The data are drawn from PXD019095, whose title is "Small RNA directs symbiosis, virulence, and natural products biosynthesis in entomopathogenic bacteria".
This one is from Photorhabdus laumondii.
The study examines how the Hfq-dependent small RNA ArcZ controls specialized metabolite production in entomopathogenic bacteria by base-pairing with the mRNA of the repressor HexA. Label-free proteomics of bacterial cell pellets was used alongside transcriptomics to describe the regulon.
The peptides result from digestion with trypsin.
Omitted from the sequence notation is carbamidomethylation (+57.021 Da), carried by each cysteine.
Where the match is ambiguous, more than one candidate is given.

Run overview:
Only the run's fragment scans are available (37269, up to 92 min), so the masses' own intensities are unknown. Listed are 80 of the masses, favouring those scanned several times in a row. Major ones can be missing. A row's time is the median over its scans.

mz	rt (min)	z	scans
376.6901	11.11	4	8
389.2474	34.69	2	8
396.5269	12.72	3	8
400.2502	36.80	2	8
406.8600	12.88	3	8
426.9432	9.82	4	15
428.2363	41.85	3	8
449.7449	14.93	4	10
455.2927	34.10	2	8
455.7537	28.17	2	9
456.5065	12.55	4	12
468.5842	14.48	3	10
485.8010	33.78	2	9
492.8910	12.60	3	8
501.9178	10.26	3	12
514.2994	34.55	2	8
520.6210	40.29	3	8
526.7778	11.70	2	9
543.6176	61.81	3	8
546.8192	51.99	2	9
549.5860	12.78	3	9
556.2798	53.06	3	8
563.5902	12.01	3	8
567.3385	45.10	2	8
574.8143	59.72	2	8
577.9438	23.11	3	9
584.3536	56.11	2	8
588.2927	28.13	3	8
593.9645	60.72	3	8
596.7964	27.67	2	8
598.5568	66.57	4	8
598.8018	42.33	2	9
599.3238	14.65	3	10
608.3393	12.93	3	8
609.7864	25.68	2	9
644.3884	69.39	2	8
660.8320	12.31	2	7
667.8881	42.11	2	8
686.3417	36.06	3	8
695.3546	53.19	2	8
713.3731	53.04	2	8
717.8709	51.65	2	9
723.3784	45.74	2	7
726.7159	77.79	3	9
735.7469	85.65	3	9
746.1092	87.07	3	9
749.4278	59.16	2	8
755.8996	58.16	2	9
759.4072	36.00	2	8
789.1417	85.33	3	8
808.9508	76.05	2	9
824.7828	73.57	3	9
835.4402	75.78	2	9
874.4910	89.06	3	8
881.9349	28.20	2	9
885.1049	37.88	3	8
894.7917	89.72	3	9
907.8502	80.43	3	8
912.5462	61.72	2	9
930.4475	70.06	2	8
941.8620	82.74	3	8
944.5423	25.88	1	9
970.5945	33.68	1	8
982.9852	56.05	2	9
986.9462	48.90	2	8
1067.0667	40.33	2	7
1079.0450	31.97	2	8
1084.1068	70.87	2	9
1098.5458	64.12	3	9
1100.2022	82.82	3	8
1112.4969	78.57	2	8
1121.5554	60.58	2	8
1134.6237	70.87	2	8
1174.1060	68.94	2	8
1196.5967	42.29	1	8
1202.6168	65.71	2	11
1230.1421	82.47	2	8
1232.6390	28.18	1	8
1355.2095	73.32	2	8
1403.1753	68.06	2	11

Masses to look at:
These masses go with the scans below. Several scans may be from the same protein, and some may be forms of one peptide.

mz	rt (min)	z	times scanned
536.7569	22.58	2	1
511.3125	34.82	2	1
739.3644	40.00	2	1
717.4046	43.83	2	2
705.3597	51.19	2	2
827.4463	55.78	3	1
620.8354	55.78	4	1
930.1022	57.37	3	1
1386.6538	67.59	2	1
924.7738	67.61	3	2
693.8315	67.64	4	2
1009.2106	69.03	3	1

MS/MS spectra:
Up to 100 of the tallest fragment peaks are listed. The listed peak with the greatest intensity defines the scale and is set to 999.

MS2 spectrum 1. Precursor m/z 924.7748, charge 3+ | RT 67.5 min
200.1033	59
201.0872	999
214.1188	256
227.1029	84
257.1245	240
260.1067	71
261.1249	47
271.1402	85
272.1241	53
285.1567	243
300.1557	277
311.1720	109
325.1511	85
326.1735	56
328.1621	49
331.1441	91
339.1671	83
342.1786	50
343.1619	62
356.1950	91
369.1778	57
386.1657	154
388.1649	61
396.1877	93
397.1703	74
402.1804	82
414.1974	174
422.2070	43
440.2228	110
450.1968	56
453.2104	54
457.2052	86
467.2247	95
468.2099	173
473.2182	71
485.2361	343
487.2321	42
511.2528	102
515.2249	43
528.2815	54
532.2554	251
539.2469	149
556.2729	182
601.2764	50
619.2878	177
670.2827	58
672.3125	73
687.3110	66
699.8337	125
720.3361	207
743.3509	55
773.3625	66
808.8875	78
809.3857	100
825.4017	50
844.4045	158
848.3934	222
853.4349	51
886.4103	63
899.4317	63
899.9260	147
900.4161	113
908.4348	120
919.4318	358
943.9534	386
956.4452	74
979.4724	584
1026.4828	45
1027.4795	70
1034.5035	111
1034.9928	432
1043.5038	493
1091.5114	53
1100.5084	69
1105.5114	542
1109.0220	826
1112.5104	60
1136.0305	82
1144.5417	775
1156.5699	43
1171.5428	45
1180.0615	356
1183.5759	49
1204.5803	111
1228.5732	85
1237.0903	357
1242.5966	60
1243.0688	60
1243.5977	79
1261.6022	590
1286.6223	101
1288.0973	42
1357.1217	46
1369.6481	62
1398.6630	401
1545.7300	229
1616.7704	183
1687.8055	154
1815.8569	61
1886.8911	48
Peak assignments: 532.2554 is y4, 619.2878 is y5, 720.3361 is y6, 848.3934 is y7, 919.4318 is y8, 1105.5114 is y9, 1204.5803 is y10, 1261.6022 is y11, 1398.6630 is y12, 699.8337 is y12^2+, 1545.7300 is y13, 773.3625 is y13^2+, 1616.7704 is y14, 808.8875 is y14^2+, 1687.8055 is y15, 844.4045 is y15^2+, 1815.8569 is y16, 908.4348 is y16^2+, 1886.8911 is y17, 943.9534 is y17^2+, 979.4724 is y18^2+, 1043.5038 is y19^2+, 1109.0220 is y20^2+, 1144.5417 is y21^2+, 1180.0615 is y22^2+, 1237.0903 is y23^2+, 1286.6223 is y24^2+, 201.0872 is b2, 300.1557 is b3, 414.1974 is b4, 485.2361 is b5, 556.2729 is b6, 687.3110 is b7, 886.4103 is b9, 515.2249 is y4-NH3, 601.2764 is y5-H2O, 1243.5977 is y11-H2O, 899.4317 is y16-H2O^2+, 899.9260 is y16-NH3^2+, 1034.5035 is y19-H2O^2+, 1034.9928 is y19-NH3^2+, 1100.5084 is y20-NH3^2+, 1136.0305 is y21-NH3^2+, 1171.5428 is y22-NH3^2+, 1228.5732 is y23-NH3^2+, 396.1877 is b4-H2O, 397.1703 is b4-NH3, 467.2247 is b5-H2O, 468.2099 is b5-NH3, 539.2469 is b6-NH3, 670.2827 is b7-NH3, 825.4017 is b17-H2O^2+, 1112.5104 is b22-NH3^2+, 528.2815 is a6, 200.1033 is internal QA, 214.1188 is internal VN, 257.1245 is internal NAA, 260.1067 is internal MQ, 271.1402 is internal QAA, 285.1567 is internal VNA, 325.1511 is internal EVN-H2O, 331.1441 is internal AMQ, 342.1786 is internal AAQA, 343.1619 is internal EVN, 356.1950 is internal VNAA, 388.1649 is internal NAAM, 402.1804 is internal AAMQ, 487.2321 is internal WAQT, 809.3857 is y14^2+ isotope, 900.4161 is y16-NH3^2+ isotope
Candidate: AEVNAAMQAAQAAFHGVWAQTSPMER 99%
From: Aldehyde dehydrogenase family protein (GPY51_15610, A0A6L9JTV6)

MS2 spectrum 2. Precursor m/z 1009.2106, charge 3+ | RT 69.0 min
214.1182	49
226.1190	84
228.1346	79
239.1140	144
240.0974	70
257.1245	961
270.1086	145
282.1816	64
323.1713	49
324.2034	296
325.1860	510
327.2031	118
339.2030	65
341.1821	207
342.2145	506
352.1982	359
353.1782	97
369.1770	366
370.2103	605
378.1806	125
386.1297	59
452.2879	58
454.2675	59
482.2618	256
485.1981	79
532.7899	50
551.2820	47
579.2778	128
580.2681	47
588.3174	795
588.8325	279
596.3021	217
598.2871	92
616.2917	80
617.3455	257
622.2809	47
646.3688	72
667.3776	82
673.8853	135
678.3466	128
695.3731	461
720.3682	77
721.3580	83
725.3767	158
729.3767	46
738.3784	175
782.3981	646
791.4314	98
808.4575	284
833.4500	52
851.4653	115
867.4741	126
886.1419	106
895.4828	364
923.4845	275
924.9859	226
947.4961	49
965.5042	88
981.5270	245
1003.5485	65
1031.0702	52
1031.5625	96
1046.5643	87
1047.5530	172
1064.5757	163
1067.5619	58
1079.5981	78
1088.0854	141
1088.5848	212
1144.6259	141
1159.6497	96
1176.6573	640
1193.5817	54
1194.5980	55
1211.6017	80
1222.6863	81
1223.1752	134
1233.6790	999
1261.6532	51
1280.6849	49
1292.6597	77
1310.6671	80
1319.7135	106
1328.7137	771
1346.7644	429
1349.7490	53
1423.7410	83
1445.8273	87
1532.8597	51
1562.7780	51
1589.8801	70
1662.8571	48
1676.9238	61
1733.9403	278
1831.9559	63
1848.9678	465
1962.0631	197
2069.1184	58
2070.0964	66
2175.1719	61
Peak assignments: 378.1806 is y3, 588.3174 is y5, 725.3767 is y6, 782.3981 is y7, 895.4828 is y8, 1079.5981 is y10, 1176.6573 is y11, 588.8325 is y11^2+, 1233.6790 is y12, 617.3455 is y12^2+, 1346.7644 is y13, 673.8853 is y13^2+, 1445.8273 is y14, 1532.8597 is y15, 1589.8801 is y16, 1676.9238 is y17, 1733.9403 is y18, 867.4741 is y18^2+, 1848.9678 is y19, 924.9859 is y19^2+, 1962.0631 is y20, 981.5270 is y20^2+, 1031.0702 is y21^2+, 2175.1719 is y22, 1088.0854 is y22^2+, 1144.6259 is y23^2+, 1328.7137 is y27^2+, 257.1245 is b3, 370.2103 is b4, 738.3784 is b8, 851.4653 is b9, 965.5042 is b10, 1064.5757 is b11, 1319.7135 is y27-H2O^2+, 239.1140 is b3-H2O, 240.0974 is b3-NH3, 352.1982 is b4-H2O, 353.1782 is b4-NH3, 622.2809 is b7-NH3, 720.3682 is b8-H2O, 721.3580 is b8-NH3, 833.4500 is b9-H2O, 947.4961 is b10-H2O, 1046.5643 is b11-H2O, 1047.5530 is b11-NH3, 1159.6497 is b12-H2O, 1562.7780 is b17-H2O, 1831.9559 is b20-H2O, 342.2145 is a4, 214.1182 is internal NV, 226.1190 is internal GPA, 228.1346 is internal IN, 270.1086 is internal PDG, 282.1816 is internal PAL, 327.2031 is internal VIN, 339.2030 is internal AGIP, 369.1770 is internal PDGV, 452.2879 is internal PALIG, 482.2618 is internal PDGVI, 596.3021 is internal PDGVIN, 1031.5625 is y21^2+ isotope, 1088.5848 is y22^2+ isotope
Candidate: QAGIPDGVINVIN(+0.98)GSGSVLGPALIGHPLCAK 99%
From: Aldehyde dehydrogenase family protein (GPY51_15610, A0A6L9JTV6)

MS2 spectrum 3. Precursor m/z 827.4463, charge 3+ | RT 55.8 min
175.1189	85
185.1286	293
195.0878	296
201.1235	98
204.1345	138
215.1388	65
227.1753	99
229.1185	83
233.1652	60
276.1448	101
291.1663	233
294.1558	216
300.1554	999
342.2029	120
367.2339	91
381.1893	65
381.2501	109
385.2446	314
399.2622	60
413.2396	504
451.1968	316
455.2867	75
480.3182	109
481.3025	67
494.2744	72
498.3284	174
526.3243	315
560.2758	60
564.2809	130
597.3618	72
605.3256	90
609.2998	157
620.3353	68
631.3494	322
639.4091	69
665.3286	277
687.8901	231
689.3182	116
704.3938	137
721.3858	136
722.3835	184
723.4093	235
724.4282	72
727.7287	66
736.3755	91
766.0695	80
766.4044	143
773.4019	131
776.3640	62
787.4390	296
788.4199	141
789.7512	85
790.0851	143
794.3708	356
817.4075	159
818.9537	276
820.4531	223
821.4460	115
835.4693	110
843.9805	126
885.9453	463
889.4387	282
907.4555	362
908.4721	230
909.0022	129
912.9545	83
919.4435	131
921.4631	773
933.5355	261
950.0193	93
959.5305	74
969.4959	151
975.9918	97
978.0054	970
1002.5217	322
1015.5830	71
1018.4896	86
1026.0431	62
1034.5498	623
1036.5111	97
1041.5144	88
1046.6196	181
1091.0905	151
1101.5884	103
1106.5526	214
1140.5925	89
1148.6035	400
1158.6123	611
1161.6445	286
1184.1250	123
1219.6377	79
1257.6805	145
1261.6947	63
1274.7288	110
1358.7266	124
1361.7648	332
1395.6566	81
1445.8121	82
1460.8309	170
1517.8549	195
Peak assignments: 204.1345 is y2, 291.1663 is y3, 451.1968 is y4, 564.2809 is y5, 665.3286 is y6, 794.3708 is y7, 907.4555 is y8, 1106.5526 is y10, 1219.6377 is y11, 817.4075 is y14^2+, 885.9453 is y15^2+, 921.4631 is y16^2+, 978.0054 is y17^2+, 1034.5498 is y18^2+, 1091.0905 is y19^2+, 727.7287 is y19^3+, 1148.6035 is y20^2+, 766.0695 is y20^3+, 1184.1250 is y21^2+, 789.7512 is y21^3+, 185.1286 is b2, 300.1554 is b3, 413.2396 is b4, 526.3243 is b5, 639.4091 is b6, 1261.6947 is b11, 631.3494 is b11^2+, 687.8901 is b12^2+, 1445.8121 is b13, 723.4093 is b13^2+, 787.4390 is b14^2+, 843.9805 is b15^2+, 776.3640 is y7-H2O, 889.4387 is y8-H2O, 1018.4896 is y9-NH3, 912.9545 is y16-NH3^2+, 969.4959 is y17-NH3^2+, 1026.0431 is y18-NH3^2+, 835.4693 is b15-NH3^2+, 950.0193 is b17-H2O^2+, 1158.6123 is b21-H2O^2+, 385.2446 is a4, 498.3284 is a5, 821.4460 is parent-H2O^3+, 201.1235 is internal DL-CO, 215.1388 is internal TL, 227.1753 is internal LL, 229.1185 is internal DL, 342.2029 is internal DLL, 455.2867 is internal DLLL, 766.4044 is y20^3+ isotope, 790.0851 is y21^3+ isotope, 908.4721 is y8 isotope
Candidate: LADLLLAHREELAQLETLCSGK 99%
From: Aldehyde dehydrogenase family protein (GPY51_15610, A0A6L9JTV6)
Likely also present: HGVSLDIIVTSTGLSR (2+), giving 175.1189 is y1, 195.0878 is b2, 294.1558 is b3, 381.1893 is b4, 494.2744 is b5, 609.2998 is b6, 620.3353 is y6, 721.3858 is y7, 722.3835 is b7, 820.4531 is y8, 933.5355 is y9, 1046.6196 is y10, 1161.6445 is y11, 1274.7288 is y12, 1361.7648 is y13, 1460.8309 is y14, 1517.8549 is y15

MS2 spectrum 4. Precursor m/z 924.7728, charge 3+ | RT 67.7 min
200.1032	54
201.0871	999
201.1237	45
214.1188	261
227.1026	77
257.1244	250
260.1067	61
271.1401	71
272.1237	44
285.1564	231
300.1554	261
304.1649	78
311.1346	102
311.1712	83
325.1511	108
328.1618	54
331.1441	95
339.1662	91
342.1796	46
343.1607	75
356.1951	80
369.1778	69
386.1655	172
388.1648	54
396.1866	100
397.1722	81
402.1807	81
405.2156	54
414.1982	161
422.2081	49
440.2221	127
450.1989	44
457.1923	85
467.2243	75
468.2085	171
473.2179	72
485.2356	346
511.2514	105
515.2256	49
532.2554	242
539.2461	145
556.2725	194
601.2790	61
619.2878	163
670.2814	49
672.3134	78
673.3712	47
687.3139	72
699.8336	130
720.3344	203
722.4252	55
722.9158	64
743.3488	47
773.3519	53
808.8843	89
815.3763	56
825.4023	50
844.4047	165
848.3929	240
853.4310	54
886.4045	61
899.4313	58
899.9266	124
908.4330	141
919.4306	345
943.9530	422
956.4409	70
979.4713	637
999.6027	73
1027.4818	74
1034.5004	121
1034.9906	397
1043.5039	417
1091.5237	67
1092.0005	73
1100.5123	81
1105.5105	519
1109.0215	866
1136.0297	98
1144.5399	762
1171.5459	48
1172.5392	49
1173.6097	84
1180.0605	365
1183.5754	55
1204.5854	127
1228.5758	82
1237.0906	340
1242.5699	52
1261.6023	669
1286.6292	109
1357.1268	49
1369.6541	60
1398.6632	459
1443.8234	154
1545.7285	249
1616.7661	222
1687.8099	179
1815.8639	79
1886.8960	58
The same precursor as scan 1 and at about the same time. The peaks in common include that scan's y17, y17^2+, y18^2+, y19^2+, y20^2+, y21^2+, y22^2+ and y23^2+.
Peak assignments: 304.1649 is y2, 532.2554 is y4, 619.2878 is y5, 720.3344 is y6, 848.3929 is y7, 919.4306 is y8, 1105.5105 is y9, 1204.5854 is y10, 1261.6023 is y11, 1398.6632 is y12, 699.8336 is y12^2+, 1545.7285 is y13, 1616.7661 is y14, 808.8843 is y14^2+, 1687.8099 is y15, 844.4047 is y15^2+, 1815.8639 is y16, 908.4330 is y16^2+, 1886.8960 is y17, 943.9530 is y17^2+, 979.4713 is y18^2+, 1043.5039 is y19^2+, 1109.0215 is y20^2+, 1144.5399 is y21^2+, 1180.0605 is y22^2+, 1237.0906 is y23^2+, 201.0871 is b2, 300.1554 is b3, 414.1982 is b4, 485.2356 is b5, 556.2725 is b6, 687.3139 is b7, 815.3763 is b8, 886.4045 is b9, 515.2256 is y4-NH3, 601.2790 is y5-H2O, 899.4313 is y16-H2O^2+, 899.9266 is y16-NH3^2+, 1034.5004 is y19-H2O^2+, 1034.9906 is y19-NH3^2+, 1100.5123 is y20-NH3^2+, 1136.0297 is y21-NH3^2+, 1171.5459 is y22-NH3^2+, 1228.5758 is y23-NH3^2+, 396.1866 is b4-H2O, 397.1722 is b4-NH3, 467.2243 is b5-H2O, 468.2085 is b5-NH3, 539.2461 is b6-NH3, 670.2814 is b7-NH3, 825.4023 is b17-H2O^2+, 200.1032 is internal QA, 214.1188 is internal VN, 257.1244 is internal NAA, 260.1067 is internal MQ, 271.1401 is internal QAA, 285.1564 is internal VNA, 325.1511 is internal EVN-H2O, 331.1441 is internal AMQ, 342.1796 is internal AAQA, 343.1607 is internal EVN, 356.1951 is internal VNAA, 388.1648 is internal NAAM, 402.1807 is internal AAMQ
Candidate: AEVNAAMQAAQAAFHGVWAQTSPMER 99%
From: Aldehyde dehydrogenase family protein (GPY51_15610, A0A6L9JTV6)

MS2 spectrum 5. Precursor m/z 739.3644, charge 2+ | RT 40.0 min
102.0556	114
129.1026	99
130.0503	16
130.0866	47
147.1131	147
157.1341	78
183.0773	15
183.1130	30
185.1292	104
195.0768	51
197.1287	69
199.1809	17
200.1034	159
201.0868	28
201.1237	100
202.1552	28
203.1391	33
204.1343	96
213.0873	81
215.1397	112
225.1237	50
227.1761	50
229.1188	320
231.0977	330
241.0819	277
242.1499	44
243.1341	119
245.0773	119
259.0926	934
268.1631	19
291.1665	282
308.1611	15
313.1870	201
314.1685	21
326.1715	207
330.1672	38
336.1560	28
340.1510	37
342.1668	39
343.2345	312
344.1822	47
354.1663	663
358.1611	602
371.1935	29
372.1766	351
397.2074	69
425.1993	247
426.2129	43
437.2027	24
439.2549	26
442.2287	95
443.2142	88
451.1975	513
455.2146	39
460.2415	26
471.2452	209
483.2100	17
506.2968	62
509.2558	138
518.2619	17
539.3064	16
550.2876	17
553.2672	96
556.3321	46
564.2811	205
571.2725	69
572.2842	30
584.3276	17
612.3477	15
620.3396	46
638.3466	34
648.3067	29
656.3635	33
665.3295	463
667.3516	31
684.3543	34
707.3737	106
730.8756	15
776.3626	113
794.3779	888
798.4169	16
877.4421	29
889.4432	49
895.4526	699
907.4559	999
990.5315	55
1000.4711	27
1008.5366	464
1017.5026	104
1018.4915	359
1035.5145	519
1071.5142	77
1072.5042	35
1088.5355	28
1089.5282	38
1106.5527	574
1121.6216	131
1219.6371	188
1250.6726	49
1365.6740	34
Relative to scan 3, the neutral mass is about 1002.60 Da lighter. The peaks in common include scan 3's y3, y4, y5, y6, y7, y8, y10 and y11. Shifted by that mass: scan 3's b11 to 259.0926 (b2 here), b13 to 443.2142 (b4 here).
Peak assignments: 147.1131 is y1, 204.1343 is y2, 291.1665 is y3, 451.1975 is y4, 564.2811 is y5, 665.3295 is y6, 794.3779 is y7, 907.4559 is y8, 1035.5145 is y9, 518.2619 is y9^2+, 1106.5527 is y10, 1219.6371 is y11, 259.0926 is b2, 372.1766 is b3, 443.2142 is b4, 571.2725 is b5, 684.3543 is b6, 129.1026 is y1-H2O, 130.0866 is y1-NH3, 648.3067 is y6-NH3, 776.3626 is y7-H2O, 889.4432 is y8-H2O, 1017.5026 is y9-H2O, 1018.4915 is y9-NH3, 509.2558 is y9-H2O^2+, 1088.5355 is y10-H2O, 1089.5282 is y10-NH3, 241.0819 is b2-H2O, 354.1663 is b3-H2O, 425.1993 is b4-H2O, 553.2672 is b5-H2O, 102.0556 is a1, 231.0977 is a2, 344.1822 is a3, 656.3635 is a6, 157.1341 is internal LA-CO, 185.1292 is internal LA, 197.1287 is internal TL-H2O, 200.1034 is internal AQ, 215.1397 is internal TL, 225.1237 is internal EL-H2O, 242.1499 is internal QL, 243.1341 is internal EL, 313.1870 is internal LAQ, 314.1685 is internal ELA, 371.1935 is internal QLE, 442.2287 is internal ELAQ, 572.2842 is b5 isotope
Candidate: EELAQLETLCSGK 99%
From: Aldehyde dehydrogenase family protein (GPY51_15610, A0A6L9JTV6)
Likely also present: LDELLTSSNYPVK (2+), giving 229.1188 is b2, 343.2345 is y3, 358.1611 is b3, 471.2452 is b4, 506.2968 is y4, 584.3276 is b5, 620.3396 is y5, 707.3737 is y6, 895.4526 is y8, 1008.5366 is y9, 1121.6216 is y10, 1250.6726 is y11, 1365.6740 is y12

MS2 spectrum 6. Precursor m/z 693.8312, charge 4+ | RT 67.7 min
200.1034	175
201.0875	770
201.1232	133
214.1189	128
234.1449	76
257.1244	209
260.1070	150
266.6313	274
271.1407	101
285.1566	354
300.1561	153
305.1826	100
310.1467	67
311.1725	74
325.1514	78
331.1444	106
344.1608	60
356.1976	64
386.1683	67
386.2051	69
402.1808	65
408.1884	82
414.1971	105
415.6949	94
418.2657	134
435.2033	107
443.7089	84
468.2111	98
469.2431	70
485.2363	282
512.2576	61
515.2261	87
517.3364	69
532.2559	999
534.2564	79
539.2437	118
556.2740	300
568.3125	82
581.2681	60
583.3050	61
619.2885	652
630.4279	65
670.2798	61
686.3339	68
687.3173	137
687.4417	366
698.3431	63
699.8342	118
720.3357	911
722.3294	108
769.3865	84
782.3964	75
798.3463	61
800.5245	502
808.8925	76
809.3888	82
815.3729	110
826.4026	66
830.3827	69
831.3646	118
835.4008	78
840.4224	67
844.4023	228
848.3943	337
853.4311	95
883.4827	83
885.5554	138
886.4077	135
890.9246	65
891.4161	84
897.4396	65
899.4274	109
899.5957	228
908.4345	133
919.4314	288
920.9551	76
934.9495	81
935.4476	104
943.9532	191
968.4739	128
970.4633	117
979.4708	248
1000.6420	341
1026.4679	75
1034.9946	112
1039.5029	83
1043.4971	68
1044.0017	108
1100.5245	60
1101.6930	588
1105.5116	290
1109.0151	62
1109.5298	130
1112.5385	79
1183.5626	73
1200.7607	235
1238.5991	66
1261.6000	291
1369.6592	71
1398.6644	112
Same neutral mass as scan 4, in a different charge state and at about the same time. Shared peaks include that scan's y12^2+, y14^2+, y15^2+, y16^2+, y17^2+, y18^2+, y19^2+ and y20^2+.
Peak assignments: 435.2033 is y3, 532.2559 is y4, 266.6313 is y4^2+, 619.2885 is y5, 310.1467 is y5^2+, 720.3357 is y6, 848.3943 is y7, 919.4314 is y8, 1105.5116 is y9, 1261.6000 is y11, 1398.6644 is y12, 699.8342 is y12^2+, 808.8925 is y14^2+, 844.4023 is y15^2+, 908.4345 is y16^2+, 943.9532 is y17^2+, 979.4708 is y18^2+, 1043.4971 is y19^2+, 1109.0151 is y20^2+, 201.0875 is b2, 300.1561 is b3, 414.1971 is b4, 485.2363 is b5, 556.2740 is b6, 687.3173 is b7, 815.3729 is b8, 886.4077 is b9, 515.2261 is y4-NH3, 830.3827 is y7-H2O, 831.3646 is y7-NH3, 415.6949 is y7-H2O^2+, 835.4008 is y15-H2O^2+, 899.4274 is y16-H2O^2+, 934.9495 is y17-H2O^2+, 935.4476 is y17-NH3^2+, 970.4633 is y18-H2O^2+, 1034.9946 is y19-NH3^2+, 468.2111 is b5-NH3, 539.2437 is b6-NH3, 798.3463 is b8-NH3, 386.2051 is a4, 200.1034 is internal QA, 214.1189 is internal VN, 257.1244 is internal NAA, 260.1070 is internal MQ, 271.1407 is internal QAA, 285.1566 is internal VNA, 331.1444 is internal AMQ, 356.1976 is internal VNAA, 402.1808 is internal AAMQ, 809.3888 is y14^2+ isotope, 1044.0017 is y19^2+ isotope, 1109.5298 is y20^2+ isotope
Candidate: AEVNAAMQAAQAAFHGVWAQTSPMER 99%
From: Aldehyde dehydrogenase family protein (GPY51_15610, A0A6L9JTV6)

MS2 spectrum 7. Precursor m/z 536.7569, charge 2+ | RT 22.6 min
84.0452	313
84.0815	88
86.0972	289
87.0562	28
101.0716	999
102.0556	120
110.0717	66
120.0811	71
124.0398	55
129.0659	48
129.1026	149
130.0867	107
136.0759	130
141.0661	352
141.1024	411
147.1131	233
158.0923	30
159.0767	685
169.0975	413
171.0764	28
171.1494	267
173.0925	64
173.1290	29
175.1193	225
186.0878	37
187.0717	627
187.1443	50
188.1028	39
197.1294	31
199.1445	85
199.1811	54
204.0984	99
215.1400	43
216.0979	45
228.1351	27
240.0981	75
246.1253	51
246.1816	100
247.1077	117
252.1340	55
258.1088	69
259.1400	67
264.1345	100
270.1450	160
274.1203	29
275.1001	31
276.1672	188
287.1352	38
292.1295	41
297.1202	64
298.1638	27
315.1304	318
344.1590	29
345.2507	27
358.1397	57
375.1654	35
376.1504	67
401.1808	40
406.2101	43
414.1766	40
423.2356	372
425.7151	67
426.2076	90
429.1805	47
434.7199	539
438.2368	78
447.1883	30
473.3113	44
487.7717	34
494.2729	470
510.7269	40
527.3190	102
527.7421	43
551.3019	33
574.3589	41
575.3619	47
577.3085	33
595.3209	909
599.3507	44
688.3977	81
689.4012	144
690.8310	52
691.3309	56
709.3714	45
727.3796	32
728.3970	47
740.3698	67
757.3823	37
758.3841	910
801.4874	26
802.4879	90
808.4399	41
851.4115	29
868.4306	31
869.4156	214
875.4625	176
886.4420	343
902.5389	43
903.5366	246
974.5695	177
Peak assignments: 175.1193 is y1, 276.1672 is y2, 423.2356 is y3, 494.2729 is y4, 595.3209 is y5, 298.1638 is y5^2+, 758.3841 is y6, 886.4420 is y7, 187.0717 is b2, 315.1304 is b3, 158.0923 is y1-NH3, 259.1400 is y2-NH3, 406.2101 is y3-NH3, 577.3085 is y5-H2O, 740.3698 is y6-H2O, 868.4306 is y7-H2O, 869.4156 is y7-NH3, 434.7199 is y7-H2O^2+, 297.1202 is b3-H2O, 159.0767 is a2, 287.1352 is a3, 173.0925 is internal TA, 240.0981 is internal EQ-H2O, 258.1088 is internal EQ, 264.1345 is internal QY-CO, 292.1295 is internal QY, 84.0452 is imm. E-H2O, 101.0716 is imm. Q, 102.0556 is imm. E, 120.0811 is imm. F, 136.0759 is imm. Y
Candidate: GEQYTAFTR 99%
From: Aldehyde dehydrogenase family protein (GPY51_15610, A0A6L9JTV6)

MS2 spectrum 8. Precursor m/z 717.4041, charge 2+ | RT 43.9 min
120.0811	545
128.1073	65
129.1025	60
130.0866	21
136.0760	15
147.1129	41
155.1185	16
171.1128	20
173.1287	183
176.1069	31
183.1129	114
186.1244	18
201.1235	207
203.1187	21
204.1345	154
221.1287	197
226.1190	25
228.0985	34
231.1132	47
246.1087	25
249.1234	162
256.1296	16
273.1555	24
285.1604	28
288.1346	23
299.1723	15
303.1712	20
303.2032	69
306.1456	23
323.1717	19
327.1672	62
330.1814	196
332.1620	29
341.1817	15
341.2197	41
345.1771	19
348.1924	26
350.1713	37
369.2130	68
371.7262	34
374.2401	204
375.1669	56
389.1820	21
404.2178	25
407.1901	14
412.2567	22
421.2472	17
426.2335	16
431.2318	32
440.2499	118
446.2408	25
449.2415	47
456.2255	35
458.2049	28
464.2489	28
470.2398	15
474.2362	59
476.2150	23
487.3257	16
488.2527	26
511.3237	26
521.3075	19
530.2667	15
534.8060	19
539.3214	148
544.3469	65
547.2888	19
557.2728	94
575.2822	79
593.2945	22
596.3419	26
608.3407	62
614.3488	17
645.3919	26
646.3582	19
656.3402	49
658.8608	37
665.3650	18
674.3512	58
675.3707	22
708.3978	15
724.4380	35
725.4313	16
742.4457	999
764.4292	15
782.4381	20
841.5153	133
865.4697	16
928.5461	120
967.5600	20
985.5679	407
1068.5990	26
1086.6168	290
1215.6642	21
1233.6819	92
Peak assignments: 147.1129 is y1, 204.1345 is y2, 303.2032 is y3, 374.2401 is y4, 487.3257 is y5, 544.3469 is y6, 645.3919 is y7, 742.4457 is y8, 371.7262 is y8^2+, 841.5153 is y9, 928.5461 is y10, 985.5679 is y11, 1086.6168 is y12, 1233.6819 is y13, 201.1235 is b2, 348.1924 is b3, 449.2415 is b4, 593.2945 is b6, 129.1025 is y1-H2O, 130.0866 is y1-NH3, 186.1244 is y2-H2O, 724.4380 is y8-H2O, 412.2567 is y9-H2O^2+, 967.5600 is y11-H2O, 1068.5990 is y12-H2O, 534.8060 is y12-H2O^2+, 1215.6642 is y13-H2O, 608.3407 is y13-H2O^2+, 658.8608 is y14-H2O^2+, 183.1129 is b2-H2O, 330.1814 is b3-H2O, 431.2318 is b4-H2O, 488.2527 is b5-H2O, 575.2822 is b6-H2O, 674.3512 is b7-H2O, 173.1287 is a2, 421.2472 is a4, 708.3978 is parent-H2O^2+, 171.1128 is internal GI, 221.1287 is internal TF-CO, 228.0985 is internal TGS-H2O, 231.1132 is internal TF-H2O, 246.1087 is internal TGS, 249.1234 is internal TF, 256.1296 is internal PTG, 288.1346 is internal FTG-H2O, 306.1456 is internal FTG, 332.1620 is internal TFT-H2O, 341.1817 is internal GSVP, 341.2197 is internal GIAV, 345.1771 is internal TGSV, 350.1713 is internal TFT, 369.2130 is internal PTGI, 407.1901 is internal TFTG, 440.2499 is internal PTGIA, 539.3214 is internal PTGIAV, 120.0811 is imm. F, 725.4313 is y8-H2O isotope
Candidate: VTFTGSVPTGIAVGK 99%
From: Aldehyde dehydrogenase family protein (GPY51_15610, A0A6L9JTV6)

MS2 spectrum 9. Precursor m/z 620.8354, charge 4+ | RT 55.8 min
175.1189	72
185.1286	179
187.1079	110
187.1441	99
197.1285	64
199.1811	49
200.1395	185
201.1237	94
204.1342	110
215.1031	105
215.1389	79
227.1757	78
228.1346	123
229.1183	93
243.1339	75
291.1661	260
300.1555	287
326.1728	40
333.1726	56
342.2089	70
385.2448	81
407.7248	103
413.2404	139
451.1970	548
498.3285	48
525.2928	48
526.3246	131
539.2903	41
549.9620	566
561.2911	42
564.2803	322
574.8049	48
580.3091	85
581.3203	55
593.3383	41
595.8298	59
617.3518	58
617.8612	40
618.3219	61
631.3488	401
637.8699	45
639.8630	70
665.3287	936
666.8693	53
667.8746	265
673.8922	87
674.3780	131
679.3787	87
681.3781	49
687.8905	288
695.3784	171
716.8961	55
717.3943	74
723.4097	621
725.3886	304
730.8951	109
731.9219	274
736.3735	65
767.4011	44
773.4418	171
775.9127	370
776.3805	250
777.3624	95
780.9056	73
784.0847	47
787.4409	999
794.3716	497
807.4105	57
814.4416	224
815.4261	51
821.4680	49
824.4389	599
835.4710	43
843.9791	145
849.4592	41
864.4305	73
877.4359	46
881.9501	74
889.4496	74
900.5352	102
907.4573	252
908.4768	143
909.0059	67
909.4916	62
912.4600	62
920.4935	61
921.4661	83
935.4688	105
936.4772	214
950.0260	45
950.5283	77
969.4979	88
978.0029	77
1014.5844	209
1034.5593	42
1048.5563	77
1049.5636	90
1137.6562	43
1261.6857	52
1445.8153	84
Same neutral mass as scan 3, in a different charge state and at about the same time. Shared peaks include scan 3's y4, y5, y6, y7, y8, y16^2+, y17^2+ and y18^2+.
Peak assignments: 204.1342 is y2, 291.1661 is y3, 451.1970 is y4, 564.2803 is y5, 665.3287 is y6, 333.1726 is y6^2+, 794.3716 is y7, 907.4573 is y8, 921.4661 is y16^2+, 978.0029 is y17^2+, 1034.5593 is y18^2+, 574.8049 is y20^4+, 185.1286 is b2, 300.1555 is b3, 413.2404 is b4, 526.3246 is b5, 1261.6857 is b11, 631.3488 is b11^2+, 687.8905 is b12^2+, 1445.8153 is b13, 723.4097 is b13^2+, 787.4409 is b14^2+, 525.2928 is b14^3+, 843.9791 is b15^2+, 187.1079 is y2-NH3, 889.4496 is y8-H2O, 877.4359 is y15-NH3^2+, 912.4600 is y16-H2O^2+, 969.4979 is y17-NH3^2+, 679.3787 is b12-NH3^2+, 835.4710 is b15-NH3^2+, 950.0260 is b17-H2O^2+, 385.2448 is a4, 498.3285 is a5, 187.1441 is internal TL-CO, 197.1285 is internal TL-H2O, 199.1811 is internal LL-CO, 201.1237 is internal DL-CO, 215.1389 is internal TL, 227.1757 is internal LL, 229.1183 is internal DL, 243.1339 is internal EL, 950.5283 is b17-H2O^2+ isotope
Candidate: LADLLLAHREELAQLETLCSGK 99%
From: Aldehyde dehydrogenase family protein (GPY51_15610, A0A6L9JTV6)
Likely also present: NLNLLLEVGEK (2+), giving 228.1346 is b2, 561.2911 is y5, 674.3780 is y6, 900.5352 is y8, 1014.5844 is y9

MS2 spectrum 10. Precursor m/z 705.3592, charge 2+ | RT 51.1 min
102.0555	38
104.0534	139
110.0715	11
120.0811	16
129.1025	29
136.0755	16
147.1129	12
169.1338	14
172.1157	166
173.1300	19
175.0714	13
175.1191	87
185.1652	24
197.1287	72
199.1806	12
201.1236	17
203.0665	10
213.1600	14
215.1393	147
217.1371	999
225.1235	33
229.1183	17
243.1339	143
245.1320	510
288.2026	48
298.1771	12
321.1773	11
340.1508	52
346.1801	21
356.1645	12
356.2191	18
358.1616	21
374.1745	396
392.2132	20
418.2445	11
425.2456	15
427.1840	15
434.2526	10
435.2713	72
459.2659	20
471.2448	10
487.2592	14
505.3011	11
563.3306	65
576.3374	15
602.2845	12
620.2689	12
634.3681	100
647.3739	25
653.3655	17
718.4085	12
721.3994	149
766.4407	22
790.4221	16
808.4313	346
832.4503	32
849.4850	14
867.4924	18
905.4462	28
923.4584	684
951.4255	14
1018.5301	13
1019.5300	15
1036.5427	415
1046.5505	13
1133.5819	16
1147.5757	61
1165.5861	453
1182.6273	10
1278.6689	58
Peak assignments: 175.1191 is y1, 288.2026 is y2, 435.2713 is y3, 563.3306 is y4, 634.3681 is y5, 721.3994 is y6, 808.4313 is y7, 923.4584 is y8, 1036.5427 is y9, 1165.5861 is y10, 1278.6689 is y11, 245.1320 is b2, 374.1745 is b3, 487.2592 is b4, 602.2845 is b5, 418.2445 is y3-NH3, 790.4221 is y7-H2O, 905.4462 is y8-H2O, 1018.5301 is y9-H2O, 1147.5757 is y10-H2O, 356.1645 is b3-H2O, 217.1371 is a2, 346.1801 is a3, 459.2659 is a4, 175.0714 is internal SS, 201.1236 is internal ID-CO, 203.0665 is internal DS, 215.1393 is internal LE-CO, 225.1235 is internal LE-H2O, 229.1183 is internal ID, 243.1339 is internal LE, 340.1508 is internal EID-H2O, 356.2191 is internal LEI, 358.1616 is internal EID, 471.2448 is internal LEID, 102.0555 is imm. E, 104.0534 is imm. M, 120.0811 is imm. F, 1019.5300 is y9-H2O isotope
Candidate: MLEIDSSAQFLR 99%
From: Aldehyde dehydrogenase family protein (GPY51_15610, A0A6L9JTV6)

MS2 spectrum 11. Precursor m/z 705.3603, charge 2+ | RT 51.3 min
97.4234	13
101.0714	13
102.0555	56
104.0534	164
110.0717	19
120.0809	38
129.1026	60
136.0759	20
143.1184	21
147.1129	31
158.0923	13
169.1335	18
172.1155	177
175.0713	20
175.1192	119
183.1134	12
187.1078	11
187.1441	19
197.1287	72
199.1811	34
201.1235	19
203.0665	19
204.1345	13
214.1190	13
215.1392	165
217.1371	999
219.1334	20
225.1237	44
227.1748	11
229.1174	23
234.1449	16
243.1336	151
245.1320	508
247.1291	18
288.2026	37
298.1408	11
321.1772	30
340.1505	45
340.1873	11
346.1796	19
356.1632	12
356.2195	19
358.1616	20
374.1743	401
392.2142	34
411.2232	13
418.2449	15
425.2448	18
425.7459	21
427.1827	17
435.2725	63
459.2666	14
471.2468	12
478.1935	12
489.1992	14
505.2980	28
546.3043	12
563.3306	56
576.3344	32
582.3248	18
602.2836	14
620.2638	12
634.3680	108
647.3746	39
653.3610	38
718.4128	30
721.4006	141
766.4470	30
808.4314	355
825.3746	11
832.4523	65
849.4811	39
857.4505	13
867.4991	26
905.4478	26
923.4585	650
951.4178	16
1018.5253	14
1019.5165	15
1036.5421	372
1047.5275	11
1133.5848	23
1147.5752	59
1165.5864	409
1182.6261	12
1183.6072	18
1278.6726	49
The same precursor as scan 10 and at about the same time. Recurring here: scan 10's y4, y5, y6, y7, y8, y9, y10 and y11.
Peak assignments: 175.1192 is y1, 288.2026 is y2, 435.2725 is y3, 563.3306 is y4, 634.3680 is y5, 721.4006 is y6, 808.4314 is y7, 923.4585 is y8, 1036.5421 is y9, 1165.5864 is y10, 1278.6726 is y11, 245.1320 is b2, 374.1743 is b3, 602.2836 is b5, 158.0923 is y1-NH3, 418.2449 is y3-NH3, 546.3043 is y4-NH3, 905.4478 is y8-H2O, 1018.5253 is y9-H2O, 1019.5165 is y9-NH3, 1147.5752 is y10-H2O, 356.1632 is b3-H2O, 217.1371 is a2, 346.1796 is a3, 175.0713 is internal SS, 201.1235 is internal ID-CO, 203.0665 is internal DS, 215.1392 is internal LE-CO, 225.1237 is internal LE-H2O, 229.1174 is internal ID, 243.1336 is internal LE, 340.1505 is internal EID-H2O, 356.2195 is internal LEI, 358.1616 is internal EID, 471.2468 is internal LEID, 101.0714 is imm. Q, 102.0555 is imm. E, 104.0534 is imm. M, 120.0809 is imm. F
Candidate: MLEIDSSAQFLR 99%
From: Aldehyde dehydrogenase family protein (GPY51_15610, A0A6L9JTV6)

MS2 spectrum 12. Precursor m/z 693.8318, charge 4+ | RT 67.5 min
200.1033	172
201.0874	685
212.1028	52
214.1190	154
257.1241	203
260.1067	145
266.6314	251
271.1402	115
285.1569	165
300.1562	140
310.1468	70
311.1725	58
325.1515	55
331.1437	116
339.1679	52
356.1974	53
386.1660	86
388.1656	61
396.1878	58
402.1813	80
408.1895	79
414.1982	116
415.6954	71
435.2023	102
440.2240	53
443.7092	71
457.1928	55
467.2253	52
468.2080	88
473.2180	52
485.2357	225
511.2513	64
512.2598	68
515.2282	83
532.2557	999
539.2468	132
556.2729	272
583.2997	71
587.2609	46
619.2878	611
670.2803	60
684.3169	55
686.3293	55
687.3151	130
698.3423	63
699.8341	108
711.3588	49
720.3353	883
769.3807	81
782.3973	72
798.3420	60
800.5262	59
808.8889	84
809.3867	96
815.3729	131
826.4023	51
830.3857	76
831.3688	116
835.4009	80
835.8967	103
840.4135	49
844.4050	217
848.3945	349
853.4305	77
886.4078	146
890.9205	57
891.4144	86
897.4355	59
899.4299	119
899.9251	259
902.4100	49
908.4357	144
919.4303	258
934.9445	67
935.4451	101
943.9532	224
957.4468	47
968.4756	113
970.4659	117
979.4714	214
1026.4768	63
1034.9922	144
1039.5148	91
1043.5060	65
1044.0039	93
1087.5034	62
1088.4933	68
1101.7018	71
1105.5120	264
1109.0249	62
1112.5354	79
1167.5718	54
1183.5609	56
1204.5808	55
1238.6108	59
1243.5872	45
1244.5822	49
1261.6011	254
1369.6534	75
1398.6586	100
The same neutral mass as scan 4, in a different charge state and at about the same time. The peaks in common include that scan's y12^2+, y14^2+, y15^2+, y16^2+, y17^2+, y18^2+, y19^2+ and y20^2+.
Peak assignments: 435.2023 is y3, 532.2557 is y4, 266.6314 is y4^2+, 619.2878 is y5, 310.1468 is y5^2+, 720.3353 is y6, 848.3945 is y7, 919.4303 is y8, 1105.5120 is y9, 1204.5808 is y10, 1261.6011 is y11, 1398.6586 is y12, 699.8341 is y12^2+, 808.8889 is y14^2+, 844.4050 is y15^2+, 908.4357 is y16^2+, 943.9532 is y17^2+, 979.4714 is y18^2+, 1043.5060 is y19^2+, 1109.0249 is y20^2+, 201.0874 is b2, 300.1562 is b3, 414.1982 is b4, 485.2357 is b5, 556.2729 is b6, 687.3151 is b7, 815.3729 is b8, 886.4078 is b9, 957.4468 is b10, 515.2282 is y4-NH3, 830.3857 is y7-H2O, 831.3688 is y7-NH3, 415.6954 is y7-H2O^2+, 902.4100 is y8-NH3, 1087.5034 is y9-H2O, 1088.4933 is y9-NH3, 1243.5872 is y11-H2O, 1244.5822 is y11-NH3, 835.4009 is y15-H2O^2+, 835.8967 is y15-NH3^2+, 899.4299 is y16-H2O^2+, 899.9251 is y16-NH3^2+, 934.9445 is y17-H2O^2+, 935.4451 is y17-NH3^2+, 970.4659 is y18-H2O^2+, 1034.9922 is y19-NH3^2+, 396.1878 is b4-H2O, 467.2253 is b5-H2O, 468.2080 is b5-NH3, 539.2468 is b6-NH3, 798.3420 is b8-NH3, 200.1033 is internal QA, 214.1190 is internal VN, 257.1241 is internal NAA, 260.1067 is internal MQ, 271.1402 is internal QAA, 285.1569 is internal VNA, 331.1437 is internal AMQ, 356.1974 is internal VNAA, 388.1656 is internal NAAM, 402.1813 is internal AAMQ, 809.3867 is y14^2+ isotope, 1044.0039 is y19^2+ isotope
Candidate: AEVNAAMQAAQAAFHGVWAQTSPMER 99%
From: Aldehyde dehydrogenase family protein (GPY51_15610, A0A6L9JTV6)

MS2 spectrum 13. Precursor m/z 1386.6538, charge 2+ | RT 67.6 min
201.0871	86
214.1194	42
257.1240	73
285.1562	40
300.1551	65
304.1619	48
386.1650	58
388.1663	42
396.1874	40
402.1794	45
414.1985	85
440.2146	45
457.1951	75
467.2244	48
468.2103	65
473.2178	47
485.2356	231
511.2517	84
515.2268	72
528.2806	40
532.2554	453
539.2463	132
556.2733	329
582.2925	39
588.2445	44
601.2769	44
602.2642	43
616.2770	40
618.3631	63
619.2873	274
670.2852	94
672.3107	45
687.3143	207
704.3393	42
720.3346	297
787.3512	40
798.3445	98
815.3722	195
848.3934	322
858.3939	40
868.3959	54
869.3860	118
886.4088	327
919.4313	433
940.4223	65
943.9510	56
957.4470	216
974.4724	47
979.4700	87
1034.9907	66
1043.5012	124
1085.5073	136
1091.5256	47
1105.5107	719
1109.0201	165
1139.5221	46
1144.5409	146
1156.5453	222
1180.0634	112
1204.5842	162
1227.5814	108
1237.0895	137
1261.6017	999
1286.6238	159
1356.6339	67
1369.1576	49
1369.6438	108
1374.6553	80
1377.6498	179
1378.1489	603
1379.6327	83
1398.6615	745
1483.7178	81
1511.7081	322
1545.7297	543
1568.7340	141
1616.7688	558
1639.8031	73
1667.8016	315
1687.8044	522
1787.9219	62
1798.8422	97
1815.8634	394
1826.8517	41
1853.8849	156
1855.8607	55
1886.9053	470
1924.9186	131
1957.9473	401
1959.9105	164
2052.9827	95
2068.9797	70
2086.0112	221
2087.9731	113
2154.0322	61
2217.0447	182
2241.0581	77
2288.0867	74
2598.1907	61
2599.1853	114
Same neutral mass as scan 6, in a different charge state and at about the same time. The peaks in common include scan 6's y8, y9, y11, y12, y17^2+, y18^2+, y19^2+ and y20^2+.
Peak assignments: 304.1619 is y2, 532.2554 is y4, 619.2873 is y5, 720.3346 is y6, 848.3934 is y7, 919.4313 is y8, 1105.5107 is y9, 1204.5842 is y10, 1261.6017 is y11, 1398.6615 is y12, 1545.7297 is y13, 1616.7688 is y14, 1687.8044 is y15, 1815.8634 is y16, 1886.9053 is y17, 943.9510 is y17^2+, 1957.9473 is y18, 979.4700 is y18^2+, 2086.0112 is y19, 1043.5012 is y19^2+, 2217.0447 is y20, 1109.0201 is y20^2+, 2288.0867 is y21, 1144.5409 is y21^2+, 1180.0634 is y22^2+, 1237.0895 is y23^2+, 1286.6238 is y24^2+, 201.0871 is b2, 300.1551 is b3, 414.1985 is b4, 485.2356 is b5, 556.2733 is b6, 687.3143 is b7, 815.3722 is b8, 886.4088 is b9, 957.4470 is b10, 1085.5073 is b11, 1156.5453 is b12, 1227.5814 is b13, 1374.6553 is b14, 1511.7081 is b15, 1568.7340 is b16, 1667.8016 is b17, 1853.8849 is b18, 1924.9186 is b19, 2052.9827 is b20, 2154.0322 is b21, 2241.0581 is b22, 2598.1907 is b25, 515.2268 is y4-NH3, 601.2769 is y5-H2O, 602.2642 is y5-NH3, 1798.8422 is y16-NH3, 2068.9797 is y19-NH3, 1034.9907 is y19-NH3^2+, 396.1874 is b4-H2O, 467.2244 is b5-H2O, 468.2103 is b5-NH3, 539.2463 is b6-NH3, 670.2852 is b7-NH3, 798.3445 is b8-NH3, 868.3959 is b9-H2O, 869.3860 is b9-NH3, 940.4223 is b10-NH3, 1139.5221 is b12-NH3, 1356.6339 is b14-H2O, 528.2806 is a6, 1483.7178 is a15, 1639.8031 is a17, 1377.6498 is parent-H2O^2+, 1378.1489 is parent-NH3^2+, 214.1194 is internal VN, 257.1240 is internal NAA, 285.1562 is internal VNA, 388.1663 is internal NAAM, 402.1794 is internal AAMQ, 2599.1853 is b25 isotope
Candidate: AEVNAAMQAAQAAFHGVWAQTSPMER 99%
From: Aldehyde dehydrogenase family protein (GPY51_15610, A0A6L9JTV6)

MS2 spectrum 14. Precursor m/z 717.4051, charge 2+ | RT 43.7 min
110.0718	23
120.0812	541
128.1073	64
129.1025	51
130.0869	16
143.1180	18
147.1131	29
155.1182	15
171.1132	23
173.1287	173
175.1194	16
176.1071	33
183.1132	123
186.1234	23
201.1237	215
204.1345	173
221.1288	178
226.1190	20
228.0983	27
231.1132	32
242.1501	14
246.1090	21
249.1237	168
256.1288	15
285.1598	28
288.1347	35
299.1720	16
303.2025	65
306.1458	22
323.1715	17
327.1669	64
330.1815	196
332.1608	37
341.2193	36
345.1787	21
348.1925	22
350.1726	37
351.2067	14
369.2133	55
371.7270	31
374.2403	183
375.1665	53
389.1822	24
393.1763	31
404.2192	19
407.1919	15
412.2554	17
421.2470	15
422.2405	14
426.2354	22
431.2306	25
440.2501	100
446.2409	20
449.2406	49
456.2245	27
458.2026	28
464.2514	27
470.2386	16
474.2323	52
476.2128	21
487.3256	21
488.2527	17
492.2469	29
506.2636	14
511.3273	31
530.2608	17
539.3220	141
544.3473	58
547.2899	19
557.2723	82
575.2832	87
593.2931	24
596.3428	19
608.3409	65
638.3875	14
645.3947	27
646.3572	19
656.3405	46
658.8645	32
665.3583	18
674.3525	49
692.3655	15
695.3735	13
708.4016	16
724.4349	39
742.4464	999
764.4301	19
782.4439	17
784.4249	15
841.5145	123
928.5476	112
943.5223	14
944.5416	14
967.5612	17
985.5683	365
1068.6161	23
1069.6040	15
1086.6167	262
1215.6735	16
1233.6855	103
Same precursor as scan 8 and at about the same time. Recurring here: scan 8's y7, y8, y8^2+, y9, y10, y11, y12 and y13.
Peak assignments: 147.1131 is y1, 204.1345 is y2, 303.2025 is y3, 374.2403 is y4, 487.3256 is y5, 544.3473 is y6, 645.3947 is y7, 742.4464 is y8, 371.7270 is y8^2+, 841.5145 is y9, 928.5476 is y10, 985.5683 is y11, 1086.6167 is y12, 1233.6855 is y13, 201.1237 is b2, 348.1925 is b3, 449.2406 is b4, 506.2636 is b5, 593.2931 is b6, 692.3655 is b7, 129.1025 is y1-H2O, 130.0869 is y1-NH3, 186.1234 is y2-H2O, 724.4349 is y8-H2O, 412.2554 is y9-H2O^2+, 967.5612 is y11-H2O, 1068.6161 is y12-H2O, 1215.6735 is y13-H2O, 608.3409 is y13-H2O^2+, 658.8645 is y14-H2O^2+, 183.1132 is b2-H2O, 330.1815 is b3-H2O, 431.2306 is b4-H2O, 488.2527 is b5-H2O, 575.2832 is b6-H2O, 674.3525 is b7-H2O, 173.1287 is a2, 421.2470 is a4, 708.4016 is parent-H2O^2+, 143.1180 is internal GI-CO, 171.1132 is internal GI, 221.1288 is internal TF-CO, 228.0983 is internal TGS-H2O, 231.1132 is internal TF-H2O, 242.1501 is internal GIA, 246.1090 is internal TGS, 249.1237 is internal TF, 256.1288 is internal PTG, 288.1347 is internal FTG-H2O, 306.1458 is internal FTG, 332.1608 is internal TFT-H2O, 341.2193 is internal GIAV, 345.1787 is internal TGSV, 350.1726 is internal TFT, 369.2133 is internal PTGI, 393.1763 is internal FTGS, 407.1919 is internal TFTG, 440.2501 is internal PTGIA, 539.3220 is internal PTGIAV, 120.0812 is imm. F, 1069.6040 is y12-H2O isotope
Candidate: VTFTGSVPTGIAVGK 99%
From: Aldehyde dehydrogenase family protein (GPY51_15610, A0A6L9JTV6)

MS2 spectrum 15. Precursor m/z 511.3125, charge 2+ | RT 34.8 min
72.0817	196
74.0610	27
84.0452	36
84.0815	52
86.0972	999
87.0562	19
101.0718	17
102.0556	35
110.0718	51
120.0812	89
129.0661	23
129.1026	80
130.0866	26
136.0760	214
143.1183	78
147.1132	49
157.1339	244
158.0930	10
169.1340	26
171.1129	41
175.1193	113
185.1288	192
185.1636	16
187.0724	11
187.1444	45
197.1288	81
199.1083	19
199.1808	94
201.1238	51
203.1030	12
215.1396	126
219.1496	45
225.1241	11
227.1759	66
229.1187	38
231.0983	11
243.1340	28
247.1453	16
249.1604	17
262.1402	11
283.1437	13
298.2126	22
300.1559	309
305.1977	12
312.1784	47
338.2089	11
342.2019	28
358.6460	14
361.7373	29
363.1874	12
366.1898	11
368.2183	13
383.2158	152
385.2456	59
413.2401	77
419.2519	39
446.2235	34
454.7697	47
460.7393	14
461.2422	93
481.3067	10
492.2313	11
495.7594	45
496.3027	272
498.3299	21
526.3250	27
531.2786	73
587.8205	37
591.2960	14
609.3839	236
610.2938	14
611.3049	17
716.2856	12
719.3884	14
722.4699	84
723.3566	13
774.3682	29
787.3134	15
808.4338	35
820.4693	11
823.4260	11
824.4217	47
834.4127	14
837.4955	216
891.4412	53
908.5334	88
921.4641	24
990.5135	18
Compared with scan 9, this peptide measures about 1458.70 Da lighter. Shared peaks include that scan's b2, b3, b4 and b5.
Peak assignments: 175.1193 is y1, 312.1784 is y2, 383.2158 is y3, 496.3027 is y4, 609.3839 is y5, 305.1977 is y5^2+, 722.4699 is y6, 361.7373 is y6^2+, 837.4955 is y7, 419.2519 is y7^2+, 908.5334 is y8, 454.7697 is y8^2+, 185.1288 is b2, 300.1559 is b3, 413.2401 is b4, 526.3250 is b5, 158.0930 is y1-NH3, 366.1898 is y3-NH3, 820.4693 is y7-NH3, 157.1339 is a2, 385.2456 is a4, 498.3299 is a5, 187.0724 is internal AD, 199.1808 is internal LL-CO, 201.1238 is internal DL-CO, 227.1759 is internal LL, 229.1187 is internal DL, 298.2126 is internal LLA, 342.2019 is internal DLL, 86.0972 is imm. L/I, 110.0718 is imm. H
Candidate: LADLLLAHR 99%
From: Aldehyde dehydrogenase family protein (GPY51_15610, A0A6L9JTV6)

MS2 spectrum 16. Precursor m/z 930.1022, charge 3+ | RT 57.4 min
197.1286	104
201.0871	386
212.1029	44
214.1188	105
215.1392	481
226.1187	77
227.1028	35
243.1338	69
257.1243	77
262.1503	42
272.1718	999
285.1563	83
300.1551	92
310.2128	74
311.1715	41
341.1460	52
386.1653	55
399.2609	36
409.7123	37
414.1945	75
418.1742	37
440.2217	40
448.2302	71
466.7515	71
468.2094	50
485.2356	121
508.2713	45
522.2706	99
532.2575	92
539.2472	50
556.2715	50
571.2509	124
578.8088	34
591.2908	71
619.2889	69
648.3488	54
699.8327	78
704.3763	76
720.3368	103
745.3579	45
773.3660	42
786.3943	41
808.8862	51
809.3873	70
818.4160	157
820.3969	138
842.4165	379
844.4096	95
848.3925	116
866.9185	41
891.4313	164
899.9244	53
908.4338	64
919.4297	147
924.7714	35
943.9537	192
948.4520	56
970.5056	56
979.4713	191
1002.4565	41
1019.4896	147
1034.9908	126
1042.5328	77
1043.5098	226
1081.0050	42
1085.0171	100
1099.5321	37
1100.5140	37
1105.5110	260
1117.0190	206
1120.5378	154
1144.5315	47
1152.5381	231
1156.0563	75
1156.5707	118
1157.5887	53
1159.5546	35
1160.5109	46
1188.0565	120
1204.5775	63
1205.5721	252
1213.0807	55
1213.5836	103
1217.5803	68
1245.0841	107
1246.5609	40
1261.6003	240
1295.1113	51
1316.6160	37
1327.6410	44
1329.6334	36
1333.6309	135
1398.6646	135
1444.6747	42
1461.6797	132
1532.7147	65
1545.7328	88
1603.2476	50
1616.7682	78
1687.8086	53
Against scan 1, the neutral mass is about 15.98 Da heavier. Recurring here: scan 1's y14, y14^2+, y15, y15^2+, y16^2+, y17^2+, y18^2+ and y19^2+. Moved by the same mass, divided by the ion's charge: that scan's y20^2+ to 1117.0190, y21^2+ to 1152.5381, y22^2+ to 1188.0565, y23^2+ to 1245.0841.
Peak assignments: 532.2575 is y4, 619.2889 is y5, 720.3368 is y6, 848.3925 is y7, 919.4297 is y8, 1105.5110 is y9, 1204.5775 is y10, 1261.6003 is y11, 1398.6646 is y12, 699.8327 is y12^2+, 1545.7328 is y13, 773.3660 is y13^2+, 1616.7682 is y14, 808.8862 is y14^2+, 1687.8086 is y15, 844.4096 is y15^2+, 908.4338 is y16^2+, 943.9537 is y17^2+, 979.4713 is y18^2+, 1043.5098 is y19^2+, 1117.0190 is y20^2+, 1152.5381 is y21^2+, 1188.0565 is y22^2+, 1245.0841 is y23^2+, 201.0871 is b2, 300.1551 is b3, 414.1945 is b4, 485.2356 is b5, 556.2715 is b6, 1034.9908 is b20^2+, 418.1742 is y3-NH3, 899.9244 is y16-NH3^2+, 1085.0171 is y20-CH4SO^2+, 1120.5378 is y21-CH4SO^2+, 1156.0563 is y22-CH4SO^2+, 1213.0807 is y23-CH4SO^2+, 468.2094 is b5-NH3, 539.2472 is b6-NH3, 214.1188 is internal VN, 257.1243 is internal NAA, 285.1563 is internal VNA, 809.3873 is y14^2+ isotope, 1156.5707 is y22-CH4SO^2+ isotope
Candidate: AEVNAAM(+15.99)QAAQAAFHGVWAQTSPMER 99%
From: Aldehyde dehydrogenase family protein (GPY51_15610, A0A6L9JTV6)
Likely also present: EIPNELHINPQLCTYYYEINNEKPPFNDPR (4+), giving 243.1338 is b2, 272.1718 is y2, 745.3579 is y6, 842.4165 is y7, 970.5056 is y8, 1157.5887 is b10, 1213.5836 is y10, 1327.6410 is y11

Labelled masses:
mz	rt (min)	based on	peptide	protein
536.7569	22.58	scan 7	GEQYTAFTR	Aldehyde dehydrogenase family protein (A0A6L9JTV6)
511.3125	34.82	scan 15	LADLLLAHR	Aldehyde dehydrogenase family protein (A0A6L9JTV6)
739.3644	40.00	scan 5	EELAQLETLCSGK	Aldehyde dehydrogenase family protein (A0A6L9JTV6)
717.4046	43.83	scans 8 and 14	VTFTGSVPTGIAVGK	Aldehyde dehydrogenase family protein (A0A6L9JTV6)
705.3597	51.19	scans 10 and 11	MLEIDSSAQFLR	Aldehyde dehydrogenase family protein (A0A6L9JTV6)
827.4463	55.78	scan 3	LADLLLAHREELAQLETLCSGK	Aldehyde dehydrogenase family protein (A0A6L9JTV6)
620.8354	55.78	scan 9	LADLLLAHREELAQLETLCSGK	Aldehyde dehydrogenase family protein (A0A6L9JTV6)
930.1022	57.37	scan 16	AEVNAAM(+15.99)QAAQAAFHGVWAQTSPMER	Aldehyde dehydrogenase family protein (A0A6L9JTV6)
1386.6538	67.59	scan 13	AEVNAAMQAAQAAFHGVWAQTSPMER	Aldehyde dehydrogenase family protein (A0A6L9JTV6)
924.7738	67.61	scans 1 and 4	AEVNAAMQAAQAAFHGVWAQTSPMER	Aldehyde dehydrogenase family protein (A0A6L9JTV6)
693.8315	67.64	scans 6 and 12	AEVNAAMQAAQAAFHGVWAQTSPMER	Aldehyde dehydrogenase family protein (A0A6L9JTV6)
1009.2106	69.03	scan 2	QAGIPDGVINVIN(+0.98)GSGSVLGPALIGHPLCAK	Aldehyde dehydrogenase family protein (A0A6L9JTV6)

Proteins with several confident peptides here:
- Scans 1, 2, 3, 4, 5, 6, 7, 8, 9, 10, 11, 12, 13, 14, 15 and 16: 8 peptides of Aldehyde dehydrogenase family protein (GPY51_15610, A0A6L9JTV6). These scans cover residues 55-80, 87-108, 115-126, 149-157 and 212-257 of its 497 residues.